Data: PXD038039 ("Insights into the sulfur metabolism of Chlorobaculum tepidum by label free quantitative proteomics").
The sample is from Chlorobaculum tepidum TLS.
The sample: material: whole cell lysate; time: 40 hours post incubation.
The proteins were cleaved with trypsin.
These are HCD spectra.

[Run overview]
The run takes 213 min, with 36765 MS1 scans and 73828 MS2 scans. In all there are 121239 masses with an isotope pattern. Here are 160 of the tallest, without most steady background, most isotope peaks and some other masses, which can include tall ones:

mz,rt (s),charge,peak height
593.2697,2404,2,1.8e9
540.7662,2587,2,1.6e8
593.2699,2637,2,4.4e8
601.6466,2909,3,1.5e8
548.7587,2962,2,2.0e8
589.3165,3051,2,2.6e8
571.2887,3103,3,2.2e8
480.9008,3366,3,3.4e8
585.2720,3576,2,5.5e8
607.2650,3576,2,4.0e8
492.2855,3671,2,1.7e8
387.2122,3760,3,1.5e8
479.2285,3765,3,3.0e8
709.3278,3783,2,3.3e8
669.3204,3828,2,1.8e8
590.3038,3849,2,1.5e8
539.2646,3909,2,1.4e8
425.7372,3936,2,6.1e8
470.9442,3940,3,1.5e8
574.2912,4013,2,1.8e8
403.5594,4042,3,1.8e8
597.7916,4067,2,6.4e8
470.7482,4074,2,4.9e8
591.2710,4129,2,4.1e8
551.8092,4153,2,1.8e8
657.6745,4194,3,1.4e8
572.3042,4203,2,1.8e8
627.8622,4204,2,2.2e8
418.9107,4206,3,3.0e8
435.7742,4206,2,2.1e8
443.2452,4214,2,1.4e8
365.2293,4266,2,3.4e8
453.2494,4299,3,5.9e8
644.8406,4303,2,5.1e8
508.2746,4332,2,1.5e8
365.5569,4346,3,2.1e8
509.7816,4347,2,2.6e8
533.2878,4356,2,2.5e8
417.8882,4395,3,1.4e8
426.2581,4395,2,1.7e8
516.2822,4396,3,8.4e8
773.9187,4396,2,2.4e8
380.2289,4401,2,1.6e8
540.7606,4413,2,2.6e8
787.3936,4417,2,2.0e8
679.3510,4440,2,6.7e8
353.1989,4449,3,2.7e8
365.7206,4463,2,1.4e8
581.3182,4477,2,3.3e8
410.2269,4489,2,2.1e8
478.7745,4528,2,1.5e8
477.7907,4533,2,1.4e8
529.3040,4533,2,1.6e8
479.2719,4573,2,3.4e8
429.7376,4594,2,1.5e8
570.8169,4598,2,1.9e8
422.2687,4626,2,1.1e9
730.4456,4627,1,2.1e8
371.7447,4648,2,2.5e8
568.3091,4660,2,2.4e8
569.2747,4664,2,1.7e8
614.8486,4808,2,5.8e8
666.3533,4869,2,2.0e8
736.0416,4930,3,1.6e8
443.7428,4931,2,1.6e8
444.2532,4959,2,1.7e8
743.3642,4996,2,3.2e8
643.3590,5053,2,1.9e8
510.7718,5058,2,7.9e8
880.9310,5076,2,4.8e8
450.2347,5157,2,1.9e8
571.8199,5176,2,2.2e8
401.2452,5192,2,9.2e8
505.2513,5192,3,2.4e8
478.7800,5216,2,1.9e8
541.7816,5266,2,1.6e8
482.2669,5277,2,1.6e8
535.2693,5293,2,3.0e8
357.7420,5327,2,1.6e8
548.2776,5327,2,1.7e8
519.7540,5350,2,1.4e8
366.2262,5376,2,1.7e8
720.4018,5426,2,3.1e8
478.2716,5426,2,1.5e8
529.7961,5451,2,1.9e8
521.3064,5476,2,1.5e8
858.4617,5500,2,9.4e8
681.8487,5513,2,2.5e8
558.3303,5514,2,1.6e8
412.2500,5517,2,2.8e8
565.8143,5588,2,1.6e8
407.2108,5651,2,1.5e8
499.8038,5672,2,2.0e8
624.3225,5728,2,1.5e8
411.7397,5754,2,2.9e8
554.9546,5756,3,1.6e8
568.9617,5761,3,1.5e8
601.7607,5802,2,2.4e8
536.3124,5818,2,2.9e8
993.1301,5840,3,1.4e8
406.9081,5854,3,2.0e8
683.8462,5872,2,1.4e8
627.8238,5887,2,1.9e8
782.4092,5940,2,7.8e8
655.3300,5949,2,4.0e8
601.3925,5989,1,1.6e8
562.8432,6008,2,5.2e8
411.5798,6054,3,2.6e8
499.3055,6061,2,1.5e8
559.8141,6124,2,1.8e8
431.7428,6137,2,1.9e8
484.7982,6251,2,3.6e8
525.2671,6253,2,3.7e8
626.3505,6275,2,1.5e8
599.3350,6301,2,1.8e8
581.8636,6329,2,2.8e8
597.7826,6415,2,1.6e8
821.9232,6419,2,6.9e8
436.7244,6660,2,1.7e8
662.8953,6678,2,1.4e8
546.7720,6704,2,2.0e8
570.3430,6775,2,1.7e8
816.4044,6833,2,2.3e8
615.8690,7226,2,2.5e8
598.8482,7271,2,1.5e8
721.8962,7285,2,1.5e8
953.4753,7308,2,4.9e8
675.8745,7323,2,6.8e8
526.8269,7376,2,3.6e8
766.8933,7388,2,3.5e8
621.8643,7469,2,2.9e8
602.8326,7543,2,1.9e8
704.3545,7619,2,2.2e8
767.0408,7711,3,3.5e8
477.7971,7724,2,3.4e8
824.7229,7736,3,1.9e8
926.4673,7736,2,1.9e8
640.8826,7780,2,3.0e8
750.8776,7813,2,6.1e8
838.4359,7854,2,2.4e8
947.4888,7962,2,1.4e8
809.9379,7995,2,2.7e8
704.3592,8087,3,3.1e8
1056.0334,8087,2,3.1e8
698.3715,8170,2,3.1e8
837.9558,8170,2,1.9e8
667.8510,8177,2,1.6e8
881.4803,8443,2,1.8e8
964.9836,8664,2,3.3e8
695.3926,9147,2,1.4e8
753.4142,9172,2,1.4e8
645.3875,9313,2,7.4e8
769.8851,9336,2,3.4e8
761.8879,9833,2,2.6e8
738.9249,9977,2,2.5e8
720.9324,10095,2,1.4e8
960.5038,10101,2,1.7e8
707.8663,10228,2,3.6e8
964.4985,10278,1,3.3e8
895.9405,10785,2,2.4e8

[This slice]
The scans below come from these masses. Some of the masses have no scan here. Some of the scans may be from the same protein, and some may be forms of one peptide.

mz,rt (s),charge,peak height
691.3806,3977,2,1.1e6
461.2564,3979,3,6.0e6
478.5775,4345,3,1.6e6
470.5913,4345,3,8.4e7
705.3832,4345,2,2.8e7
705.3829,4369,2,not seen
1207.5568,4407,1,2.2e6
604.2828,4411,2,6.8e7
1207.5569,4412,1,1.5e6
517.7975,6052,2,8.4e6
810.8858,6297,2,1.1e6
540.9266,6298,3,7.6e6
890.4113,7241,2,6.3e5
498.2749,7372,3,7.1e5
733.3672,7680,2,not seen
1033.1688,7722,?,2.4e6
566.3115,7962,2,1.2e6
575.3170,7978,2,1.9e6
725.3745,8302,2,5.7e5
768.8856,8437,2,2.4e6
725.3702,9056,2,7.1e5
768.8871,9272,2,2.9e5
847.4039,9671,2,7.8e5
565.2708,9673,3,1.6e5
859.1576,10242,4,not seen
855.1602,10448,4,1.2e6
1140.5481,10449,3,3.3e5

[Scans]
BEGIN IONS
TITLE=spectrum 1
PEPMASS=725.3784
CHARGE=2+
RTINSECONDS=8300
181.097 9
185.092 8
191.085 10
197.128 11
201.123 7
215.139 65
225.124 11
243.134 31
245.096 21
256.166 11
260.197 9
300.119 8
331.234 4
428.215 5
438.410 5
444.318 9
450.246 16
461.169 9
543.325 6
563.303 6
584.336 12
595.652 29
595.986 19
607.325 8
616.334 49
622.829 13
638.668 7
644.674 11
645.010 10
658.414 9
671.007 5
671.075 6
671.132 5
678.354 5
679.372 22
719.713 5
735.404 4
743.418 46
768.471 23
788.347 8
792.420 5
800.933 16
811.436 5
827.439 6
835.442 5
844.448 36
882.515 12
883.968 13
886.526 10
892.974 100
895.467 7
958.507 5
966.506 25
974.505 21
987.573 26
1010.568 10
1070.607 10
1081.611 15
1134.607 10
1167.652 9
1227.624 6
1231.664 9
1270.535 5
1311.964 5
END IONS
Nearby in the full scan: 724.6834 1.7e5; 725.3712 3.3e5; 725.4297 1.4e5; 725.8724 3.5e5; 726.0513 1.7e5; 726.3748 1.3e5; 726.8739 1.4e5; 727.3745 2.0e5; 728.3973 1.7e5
Call: SMPM[Oxidation]TDIVDLALK [high]
Protein: Citrate lyase, subunit1 (CT1089, Q8KDG1)
Annotated peaks: y2 at 260.197, y3 at 331.234, y4 at 444.318, y6 at 658.414, y8 at 886.526, y9 at 987.573, y10 at 1134.607, y11 at 1231.664, y11 2+ at 616.334, y10-CH4SO at 1070.607, y11-CH4SO 2+ at 584.336, y11-H2O 2+ at 607.325, a2 at 191.085

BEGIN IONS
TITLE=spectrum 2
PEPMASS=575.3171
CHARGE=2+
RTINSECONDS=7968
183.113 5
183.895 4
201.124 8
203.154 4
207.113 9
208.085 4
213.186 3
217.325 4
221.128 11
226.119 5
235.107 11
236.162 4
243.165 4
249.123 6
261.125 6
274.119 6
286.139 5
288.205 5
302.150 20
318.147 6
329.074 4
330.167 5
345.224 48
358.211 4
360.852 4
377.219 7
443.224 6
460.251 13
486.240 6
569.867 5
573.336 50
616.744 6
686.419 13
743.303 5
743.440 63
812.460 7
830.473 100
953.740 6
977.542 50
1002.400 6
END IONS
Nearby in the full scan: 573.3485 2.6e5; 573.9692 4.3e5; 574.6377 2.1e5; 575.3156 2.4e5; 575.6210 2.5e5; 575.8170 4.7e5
Call: ATFSGIIN[Deamidated]GLR [very high]
Protein: Citrate lyase, subunit1 (CT1089, Q8KDG1)
Annotated peaks: y2 at 288.205, y3 at 345.224, y4 at 460.251, y5 at 573.336, y6 at 686.419, y7 at 743.440, y8 at 830.473, y9 at 977.542, y4-NH3 at 443.224, y8-H2O at 812.460, b3-H2O at 302.150, int. FS-CO at 207.113, int. TF-CO at 221.128, int. FS at 235.107, int. TF at 249.123, int. IN[Deamidated]G at 286.139

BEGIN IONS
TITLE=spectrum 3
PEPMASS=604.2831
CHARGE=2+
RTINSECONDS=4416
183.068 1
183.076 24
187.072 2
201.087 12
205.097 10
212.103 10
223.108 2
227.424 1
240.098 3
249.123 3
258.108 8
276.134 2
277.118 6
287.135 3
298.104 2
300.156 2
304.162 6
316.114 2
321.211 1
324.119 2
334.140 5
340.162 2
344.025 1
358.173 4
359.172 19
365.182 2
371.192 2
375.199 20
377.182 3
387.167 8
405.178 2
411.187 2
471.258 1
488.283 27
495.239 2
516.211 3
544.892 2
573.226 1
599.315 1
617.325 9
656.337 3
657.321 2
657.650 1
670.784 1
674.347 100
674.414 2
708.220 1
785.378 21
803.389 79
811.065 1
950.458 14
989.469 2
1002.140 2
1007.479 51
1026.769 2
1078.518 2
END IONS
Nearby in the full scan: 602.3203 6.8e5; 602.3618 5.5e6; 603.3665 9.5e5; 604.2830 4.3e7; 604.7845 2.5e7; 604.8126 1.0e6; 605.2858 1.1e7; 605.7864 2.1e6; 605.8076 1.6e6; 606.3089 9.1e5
Call: EAGFEGEIAER [very high]
Protein: Citrate lyase, subunit1 (CT1089, Q8KDG1)
Annotated peaks: y2 at 304.162, y3 at 375.199, y4 at 488.283, y5 at 617.325, y6 at 674.347, y7 at 803.389, y8 at 950.458, y9 at 1007.479, y10 at 1078.518, b2 at 201.087, b3 at 258.108, b4 at 405.178, y2-NH3 at 287.135, y3-NH3 at 358.173, y4-NH3 at 471.258, y5-H2O at 599.315, y6-H2O at 656.337, y6-NH3 at 657.321, y7-H2O at 785.378, y9-H2O at 989.469, y9-H2O 2+ at 495.239, b2-H2O at 183.076, b3-H2O at 240.098, b4-H2O at 387.167, b5-H2O at 516.211, b6-H2O at 573.226, a4 at 377.182, int. EG at 187.072, int. GF at 205.097, int. FE-CO at 249.123, int. AGF at 276.134, int. FE at 277.118, int. EGE-H2O at 298.104, int. GEI at 300.156, int. EGE at 316.114, int. GFE at 334.140, int. GEIA at 371.192

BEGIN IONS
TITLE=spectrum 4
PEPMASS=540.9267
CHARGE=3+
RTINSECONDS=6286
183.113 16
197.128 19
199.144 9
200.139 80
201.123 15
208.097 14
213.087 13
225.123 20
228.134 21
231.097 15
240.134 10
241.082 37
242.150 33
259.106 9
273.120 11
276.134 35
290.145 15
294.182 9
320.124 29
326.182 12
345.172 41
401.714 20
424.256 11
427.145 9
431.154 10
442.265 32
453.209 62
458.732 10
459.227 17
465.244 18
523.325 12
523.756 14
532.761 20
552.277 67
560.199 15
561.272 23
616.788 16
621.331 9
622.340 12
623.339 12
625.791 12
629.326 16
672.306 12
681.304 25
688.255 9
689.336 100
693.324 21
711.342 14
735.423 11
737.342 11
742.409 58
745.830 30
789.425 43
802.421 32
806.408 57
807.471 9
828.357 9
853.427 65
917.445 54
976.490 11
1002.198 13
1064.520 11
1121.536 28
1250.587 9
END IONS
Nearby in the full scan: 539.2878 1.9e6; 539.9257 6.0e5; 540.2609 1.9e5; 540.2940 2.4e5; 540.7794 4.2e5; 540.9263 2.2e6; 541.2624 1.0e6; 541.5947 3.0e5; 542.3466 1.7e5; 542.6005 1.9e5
Call: LQEEGFDIHVYDR [very high]
Protein: Citrate lyase, subunit1 (CT1089, Q8KDG1)
Annotated peaks: y2 at 290.145, y3 at 453.209, y4 at 552.277, y5 at 689.336, y5 2+ at 345.172, y6 at 802.421, y6 2+ at 401.714, y7 at 917.445, y7 2+ at 459.227, y8 at 1064.520, y8 2+ at 532.761, y9 at 1121.536, y9 2+ at 561.272, y10 at 1250.587, y10 2+ at 625.791, b2 at 242.150, y2-NH3 at 273.120, y5-NH3 at 672.306, y8-H2O 2+ at 523.756, y10-H2O 2+ at 616.788, y11-H2O 2+ at 681.304, y12-NH3 2+ at 745.830, b2-NH3 at 225.123, int. GFD at 320.124, int. DIHV at 465.244

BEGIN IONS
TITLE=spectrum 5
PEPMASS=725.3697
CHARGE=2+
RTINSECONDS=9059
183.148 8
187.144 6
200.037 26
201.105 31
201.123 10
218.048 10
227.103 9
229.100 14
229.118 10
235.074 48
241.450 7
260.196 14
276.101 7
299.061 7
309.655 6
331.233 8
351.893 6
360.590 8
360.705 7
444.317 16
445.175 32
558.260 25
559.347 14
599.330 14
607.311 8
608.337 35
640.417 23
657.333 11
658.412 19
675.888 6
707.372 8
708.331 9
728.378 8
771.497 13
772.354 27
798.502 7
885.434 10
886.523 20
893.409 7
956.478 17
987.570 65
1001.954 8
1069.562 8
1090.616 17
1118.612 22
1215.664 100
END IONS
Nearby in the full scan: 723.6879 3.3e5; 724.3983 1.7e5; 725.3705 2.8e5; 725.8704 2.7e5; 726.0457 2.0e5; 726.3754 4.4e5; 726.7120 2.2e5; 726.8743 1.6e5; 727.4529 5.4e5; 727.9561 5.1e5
Same precursor as scan 1, but 13 min later. A modification may sit on another residue here, which would move the fragments between the two sites. Recurring here: that scan's y2, y3, y4, y6, y8 and y9.
Call: SM[Oxidation]PMTDIVDLALK [very high]
Protein: Citrate lyase, subunit1 (CT1089, Q8KDG1)
Annotated peaks: y2 at 260.196, y3 at 331.233, y4 at 444.317, y5 at 559.347, y6 at 658.412, y7 at 771.497, y8 at 886.523, y9 at 987.570, y10 at 1118.612, y11 at 1215.664, y11 2+ at 608.337, b2 at 235.074, y11-H2O 2+ at 599.330, int. PM-CO at 201.105, int. DI-CO at 201.123, int. PM at 229.100, int. DI at 229.118, int. PMTD at 445.175, int. PMTDI at 558.260

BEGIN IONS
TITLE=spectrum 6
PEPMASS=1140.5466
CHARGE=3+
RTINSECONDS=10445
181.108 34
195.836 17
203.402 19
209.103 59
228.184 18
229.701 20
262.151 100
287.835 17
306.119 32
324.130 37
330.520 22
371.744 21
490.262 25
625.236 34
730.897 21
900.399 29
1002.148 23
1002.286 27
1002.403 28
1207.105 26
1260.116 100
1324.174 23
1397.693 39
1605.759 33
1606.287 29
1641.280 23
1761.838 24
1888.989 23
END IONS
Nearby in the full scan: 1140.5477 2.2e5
Call: HADWDFKPVSEIGRPFTEAEQ[Deamidated]QIMDIDSR selected as M+1 [low] / HADWDFKPVSEIGRPFTEAEQQ[Deamidated]IMDIDSR selected as M+1 [low]
Protein: Citrate lyase, subunit1 (CT1089, Q8KDG1)
Annotated peaks (first sequence): y2 at 262.151, y4 at 490.262, y22 2+ at 1260.116, y24 2+ at 1397.693, y27 2+ at 1605.759, y28 2+ at 1641.280, b2 at 209.103, b3 at 324.130, b5 at 625.236, b7 at 900.399, b3-H2O at 306.119, a2 at 181.108

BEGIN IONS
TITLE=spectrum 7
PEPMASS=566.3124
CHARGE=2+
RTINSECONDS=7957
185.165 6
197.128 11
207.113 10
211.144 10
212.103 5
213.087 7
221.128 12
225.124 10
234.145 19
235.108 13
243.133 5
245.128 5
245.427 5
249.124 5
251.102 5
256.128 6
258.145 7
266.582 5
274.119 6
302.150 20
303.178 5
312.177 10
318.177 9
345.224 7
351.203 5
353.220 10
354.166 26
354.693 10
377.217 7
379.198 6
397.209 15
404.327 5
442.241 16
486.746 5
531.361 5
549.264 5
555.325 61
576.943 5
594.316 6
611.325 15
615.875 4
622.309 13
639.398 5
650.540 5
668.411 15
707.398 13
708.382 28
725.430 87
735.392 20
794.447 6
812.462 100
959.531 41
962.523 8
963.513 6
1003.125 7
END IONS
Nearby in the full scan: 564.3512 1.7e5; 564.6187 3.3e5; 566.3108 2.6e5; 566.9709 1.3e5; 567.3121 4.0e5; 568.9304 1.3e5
Compared with scan 2, the neutral mass is about 18.01 Da lighter. Recurring here: that scan's y3. Moved by the same mass: scan 2's y4 to 442.241, y5 to 555.325, y6 to 668.411, y7 to 725.430, y8 to 812.462.
Call: ATFSGIIN[Ammonia-loss]GLR [moderate]
Protein: Citrate lyase, subunit1 (CT1089, Q8KDG1), if the peptide is right
Annotated peaks: y3 at 345.224, y4 at 442.241, y5 at 555.325, y6 at 668.411, y7 at 725.430, y8 at 812.462, y9 at 959.531, y8-H2O at 794.447, b3-H2O at 302.150, int. FS-CO at 207.113, int. TF-CO at 221.128, int. FS at 235.108, int. TF at 249.124, int. SGI at 258.145

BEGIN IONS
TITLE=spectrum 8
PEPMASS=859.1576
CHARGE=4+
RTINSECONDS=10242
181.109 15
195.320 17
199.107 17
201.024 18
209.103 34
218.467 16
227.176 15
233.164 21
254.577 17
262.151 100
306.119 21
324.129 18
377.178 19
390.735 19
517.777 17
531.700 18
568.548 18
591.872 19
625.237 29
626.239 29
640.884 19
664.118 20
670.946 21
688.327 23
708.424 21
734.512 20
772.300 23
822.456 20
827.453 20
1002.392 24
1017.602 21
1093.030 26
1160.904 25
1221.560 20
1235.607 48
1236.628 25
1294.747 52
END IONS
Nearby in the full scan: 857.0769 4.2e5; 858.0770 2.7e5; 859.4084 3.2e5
Call: HADWDFKPVSEIGRPFTEAEQQIM[Oxidation]DIDSR [low]
Protein: Citrate lyase, subunit1 (CT1089, Q8KDG1), if the peptide is right
Annotated peaks: y2 at 262.151, y3 at 377.178, b2 at 209.103, b3 at 324.129, b5 at 625.237, b6 at 772.300, y6-CH4SO at 688.327, b3-H2O at 306.119, a2 at 181.109

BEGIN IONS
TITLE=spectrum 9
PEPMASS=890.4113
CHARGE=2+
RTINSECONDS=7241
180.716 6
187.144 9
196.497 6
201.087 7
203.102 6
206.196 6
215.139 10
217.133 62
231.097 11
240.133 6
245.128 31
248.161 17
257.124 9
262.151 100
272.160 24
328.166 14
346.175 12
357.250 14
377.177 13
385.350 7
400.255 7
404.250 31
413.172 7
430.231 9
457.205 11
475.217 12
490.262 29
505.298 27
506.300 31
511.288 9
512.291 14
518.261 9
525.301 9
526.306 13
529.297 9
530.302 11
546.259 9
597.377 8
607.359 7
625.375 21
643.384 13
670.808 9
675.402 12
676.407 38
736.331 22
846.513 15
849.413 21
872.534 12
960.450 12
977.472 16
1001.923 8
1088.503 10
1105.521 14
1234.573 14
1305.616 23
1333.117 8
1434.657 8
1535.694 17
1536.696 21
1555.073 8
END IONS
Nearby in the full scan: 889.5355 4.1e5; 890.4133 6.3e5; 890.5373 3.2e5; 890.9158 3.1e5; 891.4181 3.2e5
Call: PFTEAEQQIMDIDSR [very high]
Protein: Citrate lyase, subunit1 (CT1089, Q8KDG1)
Annotated peaks: y2 at 262.151, y3 at 377.177, y4 at 490.262, y6 at 736.331, y7 at 849.413, y8 at 977.472, y9 at 1105.521, y10 at 1234.573, y11 at 1305.616, y12 at 1434.657, y13 at 1535.694, b2 at 245.128, b3 at 346.175, b4 at 475.217, b5 at 546.259, y8-NH3 at 960.450, y9-NH3 at 1088.503, b3-H2O at 328.166, b4-H2O at 457.205, a2 at 217.133, a5 at 518.261, int. EA at 201.087, int. TE-CO at 203.102, int. TE at 231.097, int. QQ at 257.124, y13 13C at 1536.696

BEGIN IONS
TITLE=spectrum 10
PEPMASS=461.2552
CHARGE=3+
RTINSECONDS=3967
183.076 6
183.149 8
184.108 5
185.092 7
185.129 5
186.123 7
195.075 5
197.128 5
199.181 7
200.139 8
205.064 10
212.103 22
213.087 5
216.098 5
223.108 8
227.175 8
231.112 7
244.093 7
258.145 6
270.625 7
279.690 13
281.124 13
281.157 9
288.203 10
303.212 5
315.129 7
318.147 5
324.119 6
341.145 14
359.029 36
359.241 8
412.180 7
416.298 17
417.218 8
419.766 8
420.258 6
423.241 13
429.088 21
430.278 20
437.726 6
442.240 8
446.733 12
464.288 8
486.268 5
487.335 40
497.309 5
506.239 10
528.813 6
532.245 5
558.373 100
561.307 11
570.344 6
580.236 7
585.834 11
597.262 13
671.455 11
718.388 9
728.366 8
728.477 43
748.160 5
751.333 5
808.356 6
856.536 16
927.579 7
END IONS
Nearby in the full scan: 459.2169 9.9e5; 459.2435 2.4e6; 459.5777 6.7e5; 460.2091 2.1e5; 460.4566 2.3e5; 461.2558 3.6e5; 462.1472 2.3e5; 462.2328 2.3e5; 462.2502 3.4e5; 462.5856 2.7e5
Call: GGPNEAQGLAAIRK [very high]
Protein: Citrate lyase, subunit1 (CT1089, Q8KDG1)
Annotated peaks: y2 at 303.212, y3 at 416.298, y4 at 487.335, y5 at 558.373, y5 2+ at 279.690, y6 at 671.455, y7 at 728.477, y8 at 856.536, y9 at 927.579, y9 2+ at 464.288, y10 2+ at 528.813, y11 2+ at 585.834, y12 3+ at 423.241, b3 at 212.103, y3-NH3 2+ at 200.139, y8-NH3 2+ at 420.258, a3 at 184.108, int. LA at 185.129, int. NE-CO at 216.098, int. NE at 244.093, int. NEA at 315.129, int. PNE at 341.145, int. PNEA at 412.180, int. PNEAQG at 597.262

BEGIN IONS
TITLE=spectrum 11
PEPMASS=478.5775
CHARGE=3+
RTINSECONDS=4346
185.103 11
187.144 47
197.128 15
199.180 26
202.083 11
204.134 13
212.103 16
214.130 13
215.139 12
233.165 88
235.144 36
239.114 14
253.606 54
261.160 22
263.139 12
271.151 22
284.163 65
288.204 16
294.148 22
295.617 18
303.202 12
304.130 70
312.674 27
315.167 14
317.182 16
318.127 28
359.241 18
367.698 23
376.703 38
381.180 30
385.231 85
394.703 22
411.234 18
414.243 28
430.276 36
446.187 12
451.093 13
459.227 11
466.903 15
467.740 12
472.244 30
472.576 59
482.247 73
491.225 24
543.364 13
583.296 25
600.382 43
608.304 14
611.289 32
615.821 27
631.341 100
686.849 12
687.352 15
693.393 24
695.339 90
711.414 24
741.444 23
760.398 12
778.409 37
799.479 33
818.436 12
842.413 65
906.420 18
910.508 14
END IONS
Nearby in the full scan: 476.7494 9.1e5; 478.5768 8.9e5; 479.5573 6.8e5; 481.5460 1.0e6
Call: RGGPNEAQGLAAIR with an aluminium ion in place of three protons (+23.958 Da); the site is not settled [high]
Protein: Citrate lyase, subunit1 (CT1089, Q8KDG1)
Annotated peaks: y2 at 288.204, y3 at 359.241, y4 at 430.276, y5 at 543.364, y6 at 600.382, y8 at 799.479, b2 at 214.130, b3 at 271.151, b5 at 482.247, b6 2+ at 318.127, b9 2+ at 446.187, y7-NH3 at 711.414, y9-H2O 2+ at 467.740, precursor-H2O 3+ at 472.576, int. GGP at 212.103

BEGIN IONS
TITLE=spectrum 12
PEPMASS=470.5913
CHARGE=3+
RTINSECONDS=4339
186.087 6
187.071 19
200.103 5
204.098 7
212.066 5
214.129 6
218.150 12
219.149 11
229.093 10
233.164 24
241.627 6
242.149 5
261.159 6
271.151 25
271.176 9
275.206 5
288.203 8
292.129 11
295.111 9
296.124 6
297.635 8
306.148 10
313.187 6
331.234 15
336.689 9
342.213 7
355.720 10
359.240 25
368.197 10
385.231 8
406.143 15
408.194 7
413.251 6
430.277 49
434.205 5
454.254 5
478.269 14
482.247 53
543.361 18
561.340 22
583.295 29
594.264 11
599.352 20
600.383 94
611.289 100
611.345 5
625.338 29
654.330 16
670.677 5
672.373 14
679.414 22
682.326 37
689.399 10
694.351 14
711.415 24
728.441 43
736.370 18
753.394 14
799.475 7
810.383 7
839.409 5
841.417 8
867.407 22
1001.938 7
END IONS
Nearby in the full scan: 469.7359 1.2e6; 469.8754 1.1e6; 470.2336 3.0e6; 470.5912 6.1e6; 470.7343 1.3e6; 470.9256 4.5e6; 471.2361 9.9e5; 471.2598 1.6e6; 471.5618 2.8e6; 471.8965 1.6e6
Compared with scan 11, the neutral mass is about 23.96 Da lighter. Recurring here: scan 11's b3, b5, y2, y3, y4, y5, y6 and y8. Moved by the same mass, divided by the ion's charge: that scan's b6 2+ to 306.148, b9 2+ to 434.205.
Call: RGGPNEAQGLAAIR [very high]
Protein: Citrate lyase, subunit1 (CT1089, Q8KDG1)
Annotated peaks: y2 at 288.203, y3 at 359.240, y4 at 430.277, y5 at 543.361, y6 at 600.383, y7 at 728.441, y8 at 799.475, b2 at 214.129, b3 at 271.151, b5 at 482.247, b5 2+ at 241.627, b6 at 611.289, b6 2+ at 306.148, b7 at 682.326, b8 at 810.383, b9 at 867.407, b9 2+ at 434.205, y2-NH3 at 271.176, y3-NH3 at 342.213, y4-NH3 at 413.251, y7-NH3 at 711.415, b6-NH3 at 594.264, b6-NH3 2+ at 297.635, a5 at 454.254, a6 at 583.295, a7 at 654.330, a9 at 839.409, int. QG at 186.087, int. AQ at 200.103, int. GLA at 242.149, int. GLAA at 313.187
Probably co-isolated: DAQFM[Oxidation]LAK (2+), giving b2 at 187.071, y2 at 218.150, y3 at 331.234, y4 at 478.269, y5 at 625.338, y6 at 753.394

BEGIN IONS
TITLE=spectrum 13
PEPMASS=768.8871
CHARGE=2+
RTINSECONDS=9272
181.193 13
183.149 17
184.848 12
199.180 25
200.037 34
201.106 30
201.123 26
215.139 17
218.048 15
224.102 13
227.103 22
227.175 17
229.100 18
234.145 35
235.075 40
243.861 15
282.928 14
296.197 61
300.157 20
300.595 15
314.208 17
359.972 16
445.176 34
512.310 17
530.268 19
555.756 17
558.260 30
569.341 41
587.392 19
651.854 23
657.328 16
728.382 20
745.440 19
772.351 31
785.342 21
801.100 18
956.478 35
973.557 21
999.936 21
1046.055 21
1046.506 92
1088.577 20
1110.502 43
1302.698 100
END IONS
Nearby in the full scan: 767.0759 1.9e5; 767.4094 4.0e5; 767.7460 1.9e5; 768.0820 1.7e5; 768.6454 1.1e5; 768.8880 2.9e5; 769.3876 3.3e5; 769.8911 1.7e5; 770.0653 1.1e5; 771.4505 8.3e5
Against scan 5, the neutral mass is about 87.03 Da heavier. The peaks in common include that scan's b2. Moved by the same mass, divided by the ion's charge: scan 5's y6 to 745.440 (y7 here), y8 to 973.557 (y9 here), y11 to 1302.698 (y12 here), y11 2+ to 651.854 (y12 2+ here).
Call: SM[Oxidation]PMTDIVDLALKS [high]
Protein: Citrate lyase, subunit1 (CT1089, Q8KDG1)
Annotated peaks: y2 at 234.145, y7 at 745.440, y9 at 973.557, y12 at 1302.698, y12 2+ at 651.854, b2 at 235.075, int. DLA at 300.157, int. PMTD at 445.176, int. PMTDI at 558.260, int. PMTDIV at 657.328

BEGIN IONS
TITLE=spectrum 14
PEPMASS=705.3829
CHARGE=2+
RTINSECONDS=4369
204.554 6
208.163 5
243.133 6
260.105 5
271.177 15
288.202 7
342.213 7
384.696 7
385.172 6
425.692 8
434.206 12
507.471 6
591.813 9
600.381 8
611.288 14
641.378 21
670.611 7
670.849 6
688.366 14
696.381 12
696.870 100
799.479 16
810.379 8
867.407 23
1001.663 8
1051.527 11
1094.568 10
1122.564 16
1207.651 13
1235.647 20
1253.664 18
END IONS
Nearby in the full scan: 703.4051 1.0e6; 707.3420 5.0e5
The same neutral mass as scan 12, in a different charge state. Shared peaks include that scan's b6, b8, b9, b9 2+, y2, y6 and y8.
Call: RGGPNEAQGLAAIR [very high]
Protein: Citrate lyase, subunit1 (CT1089, Q8KDG1)
Annotated peaks: y2 at 288.202, y6 at 600.381, y8 at 799.479, y13 at 1253.664, b6 at 611.288, b8 at 810.379, b9 at 867.407, b9 2+ at 434.206, b11 at 1051.527, b12 at 1122.564, b13 at 1235.647, y2-NH3 at 271.177, y3-NH3 at 342.213, b9-NH3 2+ at 425.692, a12 at 1094.568, a13 at 1207.651, precursor-H2O 2+ at 696.381, precursor-NH3 2+ at 696.870

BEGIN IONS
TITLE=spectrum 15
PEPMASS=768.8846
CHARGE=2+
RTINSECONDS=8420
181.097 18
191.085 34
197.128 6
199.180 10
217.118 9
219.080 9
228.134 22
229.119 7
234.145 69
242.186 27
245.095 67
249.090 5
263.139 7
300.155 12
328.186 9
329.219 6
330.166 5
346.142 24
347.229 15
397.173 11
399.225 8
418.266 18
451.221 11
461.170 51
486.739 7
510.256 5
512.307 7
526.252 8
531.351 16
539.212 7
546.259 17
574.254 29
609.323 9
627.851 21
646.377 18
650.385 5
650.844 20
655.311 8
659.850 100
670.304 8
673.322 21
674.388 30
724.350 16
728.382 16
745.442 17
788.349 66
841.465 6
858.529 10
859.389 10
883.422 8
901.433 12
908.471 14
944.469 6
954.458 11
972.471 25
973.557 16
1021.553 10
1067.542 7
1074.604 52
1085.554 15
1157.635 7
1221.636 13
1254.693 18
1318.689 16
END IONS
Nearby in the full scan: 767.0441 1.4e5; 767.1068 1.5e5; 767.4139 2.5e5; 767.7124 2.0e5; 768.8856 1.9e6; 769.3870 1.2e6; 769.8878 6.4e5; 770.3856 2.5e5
The same precursor as scan 13, but 14 min earlier. A modification may sit on another residue here, which would move the fragments between the two sites. The peaks in common include scan 13's y2, y7 and y9.
Call: SMPM[Oxidation]TDIVDLALKS [very high]
Protein: Citrate lyase, subunit1 (CT1089, Q8KDG1)
Annotated peaks: y2 at 234.145, y3 at 347.229, y4 at 418.266, y5 at 531.351, y6 at 646.377, y7 at 745.442, y8 at 858.529, y9 at 973.557, y10 at 1074.604, y11 at 1221.636, y12 at 1318.689, y12 2+ at 659.850, b2 at 219.080, y2-NH3 at 217.118, y3-H2O at 329.219, y11-CH4SO at 1157.635, y12-CH4SO at 1254.693, y12-CH4SO 2+ at 627.851, y12-H2O 2+ at 650.844, a2 at 191.085, int. DLA at 300.155, int. DIV at 328.186, int. TDI at 330.166, int. PM[Oxidation]T at 346.142, int. VDLA at 399.225, int. PM[Oxidation]TD at 461.170, int. PM[Oxidation]TDI at 574.254, int. PM[Oxidation]TDIV at 673.322

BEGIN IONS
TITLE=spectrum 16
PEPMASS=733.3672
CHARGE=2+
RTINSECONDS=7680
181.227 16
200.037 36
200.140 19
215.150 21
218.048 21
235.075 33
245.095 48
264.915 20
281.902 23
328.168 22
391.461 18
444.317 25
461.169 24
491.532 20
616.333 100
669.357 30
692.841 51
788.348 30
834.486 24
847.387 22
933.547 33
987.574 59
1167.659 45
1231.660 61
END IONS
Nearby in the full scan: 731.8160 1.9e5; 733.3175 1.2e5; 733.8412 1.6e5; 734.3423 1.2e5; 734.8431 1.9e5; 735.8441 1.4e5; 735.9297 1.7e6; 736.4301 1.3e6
Compared with scan 1, this peptide measures about 15.98 Da heavier. The peaks in common include that scan's y4, y9, y11 and y11 2+.
Call: SM[Oxidation]PM[Oxidation]TDIVDLALK [high]
Protein: Citrate lyase, subunit1 (CT1089, Q8KDG1)
Annotated peaks: y4 at 444.317, y9 at 987.574, y11 at 1231.660, y11 2+ at 616.333, b2 at 235.075, y11-CH4SO at 1167.659, int. PM[Oxidation]TD at 461.169

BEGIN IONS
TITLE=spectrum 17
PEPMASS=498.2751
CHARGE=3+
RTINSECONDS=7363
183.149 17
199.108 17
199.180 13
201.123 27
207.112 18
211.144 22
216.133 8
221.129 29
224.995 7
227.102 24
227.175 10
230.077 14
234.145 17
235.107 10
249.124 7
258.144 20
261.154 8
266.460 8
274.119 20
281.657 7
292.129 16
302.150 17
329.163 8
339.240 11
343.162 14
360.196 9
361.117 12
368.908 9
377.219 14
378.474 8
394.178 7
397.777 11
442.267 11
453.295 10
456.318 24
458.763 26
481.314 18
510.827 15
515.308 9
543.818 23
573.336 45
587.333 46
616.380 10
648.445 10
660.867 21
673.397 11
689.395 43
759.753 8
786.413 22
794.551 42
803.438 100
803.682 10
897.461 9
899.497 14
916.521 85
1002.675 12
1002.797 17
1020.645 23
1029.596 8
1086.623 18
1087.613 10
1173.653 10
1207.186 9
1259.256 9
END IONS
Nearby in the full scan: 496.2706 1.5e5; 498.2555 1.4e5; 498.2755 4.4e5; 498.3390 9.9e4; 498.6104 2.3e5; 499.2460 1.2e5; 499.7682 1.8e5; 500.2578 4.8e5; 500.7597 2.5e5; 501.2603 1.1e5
Compared with scan 2, this peptide measures about 343.18 Da heavier. Shifted by that mass: scan 2's y4 to 803.438 (y7 here), y5 to 916.521 (y8 here), y6 to 1029.596 (y9 here), y7 to 1086.623 (y10 here), y8 to 1173.653 (y11 here).
Call: ATFSGIINGLRESK [very high]
Protein: Citrate lyase, subunit1 (CT1089, Q8KDG1)
Annotated peaks: y2 at 234.145, y6 at 689.395, y7 at 803.438, y8 at 916.521, y8 2+ at 458.763, y9 at 1029.596, y9 2+ at 515.308, y10 at 1086.623, y10 2+ at 543.818, y11 at 1173.653, y11 2+ at 587.333, y12 2+ at 660.867, y2-H2O at 216.133, y8-NH3 at 899.497, b3-H2O at 302.150, b8-H2O at 786.413, int. II-CO at 199.180, int. FS-CO at 207.112, int. TF-CO at 221.129, int. II at 227.175, int. FS at 235.107, int. TF at 249.124, int. SGI at 258.144, int. FSG-H2O at 274.119, int. FSG at 292.129
Probably co-isolated: MNDLPEPLKPLVK (3+), giving b3 at 361.117, y4 at 456.318, y7 at 794.551, y9 at 1020.645

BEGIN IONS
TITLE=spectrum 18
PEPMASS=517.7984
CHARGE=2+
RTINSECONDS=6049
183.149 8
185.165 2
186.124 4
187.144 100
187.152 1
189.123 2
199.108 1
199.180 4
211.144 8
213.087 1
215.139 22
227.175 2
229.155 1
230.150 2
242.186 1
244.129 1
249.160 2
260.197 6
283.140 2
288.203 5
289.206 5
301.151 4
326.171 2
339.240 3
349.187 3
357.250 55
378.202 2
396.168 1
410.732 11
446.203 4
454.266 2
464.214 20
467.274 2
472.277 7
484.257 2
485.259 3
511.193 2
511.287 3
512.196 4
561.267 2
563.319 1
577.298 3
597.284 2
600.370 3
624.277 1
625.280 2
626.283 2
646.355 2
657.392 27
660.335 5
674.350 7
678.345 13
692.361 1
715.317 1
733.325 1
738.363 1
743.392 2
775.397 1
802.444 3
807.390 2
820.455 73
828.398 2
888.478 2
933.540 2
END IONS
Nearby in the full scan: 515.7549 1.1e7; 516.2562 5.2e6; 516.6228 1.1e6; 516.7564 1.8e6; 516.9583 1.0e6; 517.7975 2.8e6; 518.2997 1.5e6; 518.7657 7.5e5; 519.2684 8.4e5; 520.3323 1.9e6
Call: unknown

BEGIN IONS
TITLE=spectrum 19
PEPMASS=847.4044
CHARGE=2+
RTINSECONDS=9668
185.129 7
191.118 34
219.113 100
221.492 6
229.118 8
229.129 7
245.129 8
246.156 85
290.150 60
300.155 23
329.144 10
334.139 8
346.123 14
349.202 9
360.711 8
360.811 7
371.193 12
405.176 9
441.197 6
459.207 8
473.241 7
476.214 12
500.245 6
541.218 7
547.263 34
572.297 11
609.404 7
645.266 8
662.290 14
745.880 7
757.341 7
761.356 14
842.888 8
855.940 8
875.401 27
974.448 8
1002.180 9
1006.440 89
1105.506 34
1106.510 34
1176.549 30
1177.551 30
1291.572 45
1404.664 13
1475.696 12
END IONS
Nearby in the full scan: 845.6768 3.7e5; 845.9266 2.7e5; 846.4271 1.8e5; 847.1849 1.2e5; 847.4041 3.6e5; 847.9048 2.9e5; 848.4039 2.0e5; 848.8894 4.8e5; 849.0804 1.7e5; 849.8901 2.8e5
Call: FAALDAVMNVDWDAR [very high]
Protein: Citrate lyase, subunit1 (CT1089, Q8KDG1)
Annotated peaks: y2 at 246.156, y4 at 547.263, y5 at 662.290, y6 at 761.356, y7 at 875.401, y8 at 1006.440, y9 at 1105.506, y10 at 1176.549, y11 at 1291.572, y12 at 1404.664, y13 at 1475.696, b2 at 219.113, b3 at 290.150, y2-NH3 at 229.129, y5-NH3 at 645.266, b5-H2O at 500.245, a2 at 191.118, int. AL at 185.129, int. LD at 229.118, int. ALD at 300.155, int. NVD at 329.144, int. AALD at 371.193, y9 13C at 1106.510, y10 13C at 1177.551

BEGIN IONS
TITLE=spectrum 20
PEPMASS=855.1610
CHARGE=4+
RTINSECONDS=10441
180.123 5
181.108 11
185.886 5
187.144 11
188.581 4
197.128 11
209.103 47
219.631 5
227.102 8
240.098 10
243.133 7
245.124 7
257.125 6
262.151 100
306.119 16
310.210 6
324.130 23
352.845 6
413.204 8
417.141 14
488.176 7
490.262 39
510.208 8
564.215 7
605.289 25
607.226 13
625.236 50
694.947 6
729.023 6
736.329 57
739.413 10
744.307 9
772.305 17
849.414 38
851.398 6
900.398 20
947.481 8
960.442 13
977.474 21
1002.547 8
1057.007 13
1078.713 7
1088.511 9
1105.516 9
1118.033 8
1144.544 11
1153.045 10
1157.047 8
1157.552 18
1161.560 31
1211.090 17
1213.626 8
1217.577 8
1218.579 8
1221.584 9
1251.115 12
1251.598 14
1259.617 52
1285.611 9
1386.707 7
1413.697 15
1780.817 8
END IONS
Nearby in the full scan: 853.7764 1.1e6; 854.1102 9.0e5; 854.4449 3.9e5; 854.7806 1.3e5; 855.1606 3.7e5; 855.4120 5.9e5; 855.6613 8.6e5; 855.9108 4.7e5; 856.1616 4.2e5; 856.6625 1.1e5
Relative to scan 9, this peptide measures about 1637.81 Da heavier. Recurring here: that scan's y2, y4, y6, y7 and y8.
Call: HADWDFKPVSEIGRPFTEAEQQIMDIDSR [very high]
Protein: Citrate lyase, subunit1 (CT1089, Q8KDG1)
Annotated peaks: y2 at 262.151, y4 at 490.262, y5 at 605.289, y6 at 736.329, y7 at 849.414, y8 at 977.474, y19 2+ at 1118.033, y20 2+ at 1161.560, y21 2+ at 1211.090, y22 2+ at 1259.617, b2 at 209.103, b3 at 324.130, b4 at 510.208, b5 at 625.236, b6 at 772.305, b7 at 900.398, b18 2+ at 1057.007, b20 2+ at 1157.047, y2-NH3 at 245.124, y8-NH3 at 960.442, y9-NH3 at 1088.511, y20-NH3 2+ at 1153.045, b3-H2O at 306.119, b5-H2O at 607.226, a2 at 181.108, a6 at 744.307, int. PV at 197.128, int. EI at 243.133, int. QQ at 257.125, int. PVSE at 413.204, int. DWD at 417.141, int. ADWD at 488.176, b20 2+ 13C at 1157.552

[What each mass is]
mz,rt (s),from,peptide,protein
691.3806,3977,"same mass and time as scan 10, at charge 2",GGPNEAQGLAAIRK,"Citrate lyase, subunit1 (Q8KDG1)"
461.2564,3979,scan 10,GGPNEAQGLAAIRK,"Citrate lyase, subunit1 (Q8KDG1)"
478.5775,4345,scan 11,RGGPNEAQGLAAIR with an aluminium ion in place of three protons (+23.958 Da); the site is not settled,"Citrate lyase, subunit1 (Q8KDG1)"
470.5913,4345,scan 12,RGGPNEAQGLAAIR,"Citrate lyase, subunit1 (Q8KDG1)"
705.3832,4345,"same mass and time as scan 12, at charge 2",RGGPNEAQGLAAIR,"Citrate lyase, subunit1 (Q8KDG1)"
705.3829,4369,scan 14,RGGPNEAQGLAAIR,"Citrate lyase, subunit1 (Q8KDG1)"
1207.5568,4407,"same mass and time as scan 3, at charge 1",EAGFEGEIAER,"Citrate lyase, subunit1 (Q8KDG1)"
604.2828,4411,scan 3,EAGFEGEIAER,"Citrate lyase, subunit1 (Q8KDG1)"
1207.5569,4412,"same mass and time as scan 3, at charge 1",EAGFEGEIAER,"Citrate lyase, subunit1 (Q8KDG1)"
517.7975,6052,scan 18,unlabelled,-
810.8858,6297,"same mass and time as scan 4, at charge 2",LQEEGFDIHVYDR,"Citrate lyase, subunit1 (Q8KDG1)"
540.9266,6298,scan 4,LQEEGFDIHVYDR,"Citrate lyase, subunit1 (Q8KDG1)"
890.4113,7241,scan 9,PFTEAEQQIMDIDSR,"Citrate lyase, subunit1 (Q8KDG1)"
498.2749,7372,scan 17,ATFSGIINGLRESK,"Citrate lyase, subunit1 (Q8KDG1)"
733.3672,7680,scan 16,SM[Oxidation]PM[Oxidation]TDIVDLALK,"Citrate lyase, subunit1 (Q8KDG1)"
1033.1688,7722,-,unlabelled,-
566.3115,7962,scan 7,ATFSGIIN[Ammonia-loss]GLR (uncertain),"Citrate lyase, subunit1 (Q8KDG1), if the peptide is right"
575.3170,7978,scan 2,ATFSGIIN[Deamidated]GLR,"Citrate lyase, subunit1 (Q8KDG1)"
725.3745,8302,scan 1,SMPM[Oxidation]TDIVDLALK,"Citrate lyase, subunit1 (Q8KDG1)"
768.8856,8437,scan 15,SMPM[Oxidation]TDIVDLALKS,"Citrate lyase, subunit1 (Q8KDG1)"
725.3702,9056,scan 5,SM[Oxidation]PMTDIVDLALK,"Citrate lyase, subunit1 (Q8KDG1)"
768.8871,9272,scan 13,SM[Oxidation]PMTDIVDLALKS,"Citrate lyase, subunit1 (Q8KDG1)"
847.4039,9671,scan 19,FAALDAVMNVDWDAR,"Citrate lyase, subunit1 (Q8KDG1)"
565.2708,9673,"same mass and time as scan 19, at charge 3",FAALDAVMNVDWDAR,"Citrate lyase, subunit1 (Q8KDG1)"
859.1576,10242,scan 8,HADWDFKPVSEIGRPFTEAEQQIM[Oxidation]DIDSR (uncertain),"Citrate lyase, subunit1 (Q8KDG1), if the peptide is right"
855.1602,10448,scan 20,HADWDFKPVSEIGRPFTEAEQQIMDIDSR,"Citrate lyase, subunit1 (Q8KDG1)"
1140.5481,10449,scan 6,HADWDFKPVSEIGRPFTEAEQ[Deamidated]QIMDIDSR selected as M+1 (uncertain),"Citrate lyase, subunit1 (Q8KDG1)"

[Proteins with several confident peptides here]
- Scans 1, 2, 3, 4, 5, 6, 9, 10, 11, 12, 13, 14, 15, 16, 17, 19 and 20: 11 peptides of Citrate lyase, subunit1 (CT1089, Q8KDG1). These scans cover residues 157-167, 201-215, 218-246, 330-343 and 357-398 of its 398 residues. Scans 7 and 8 may belong here too.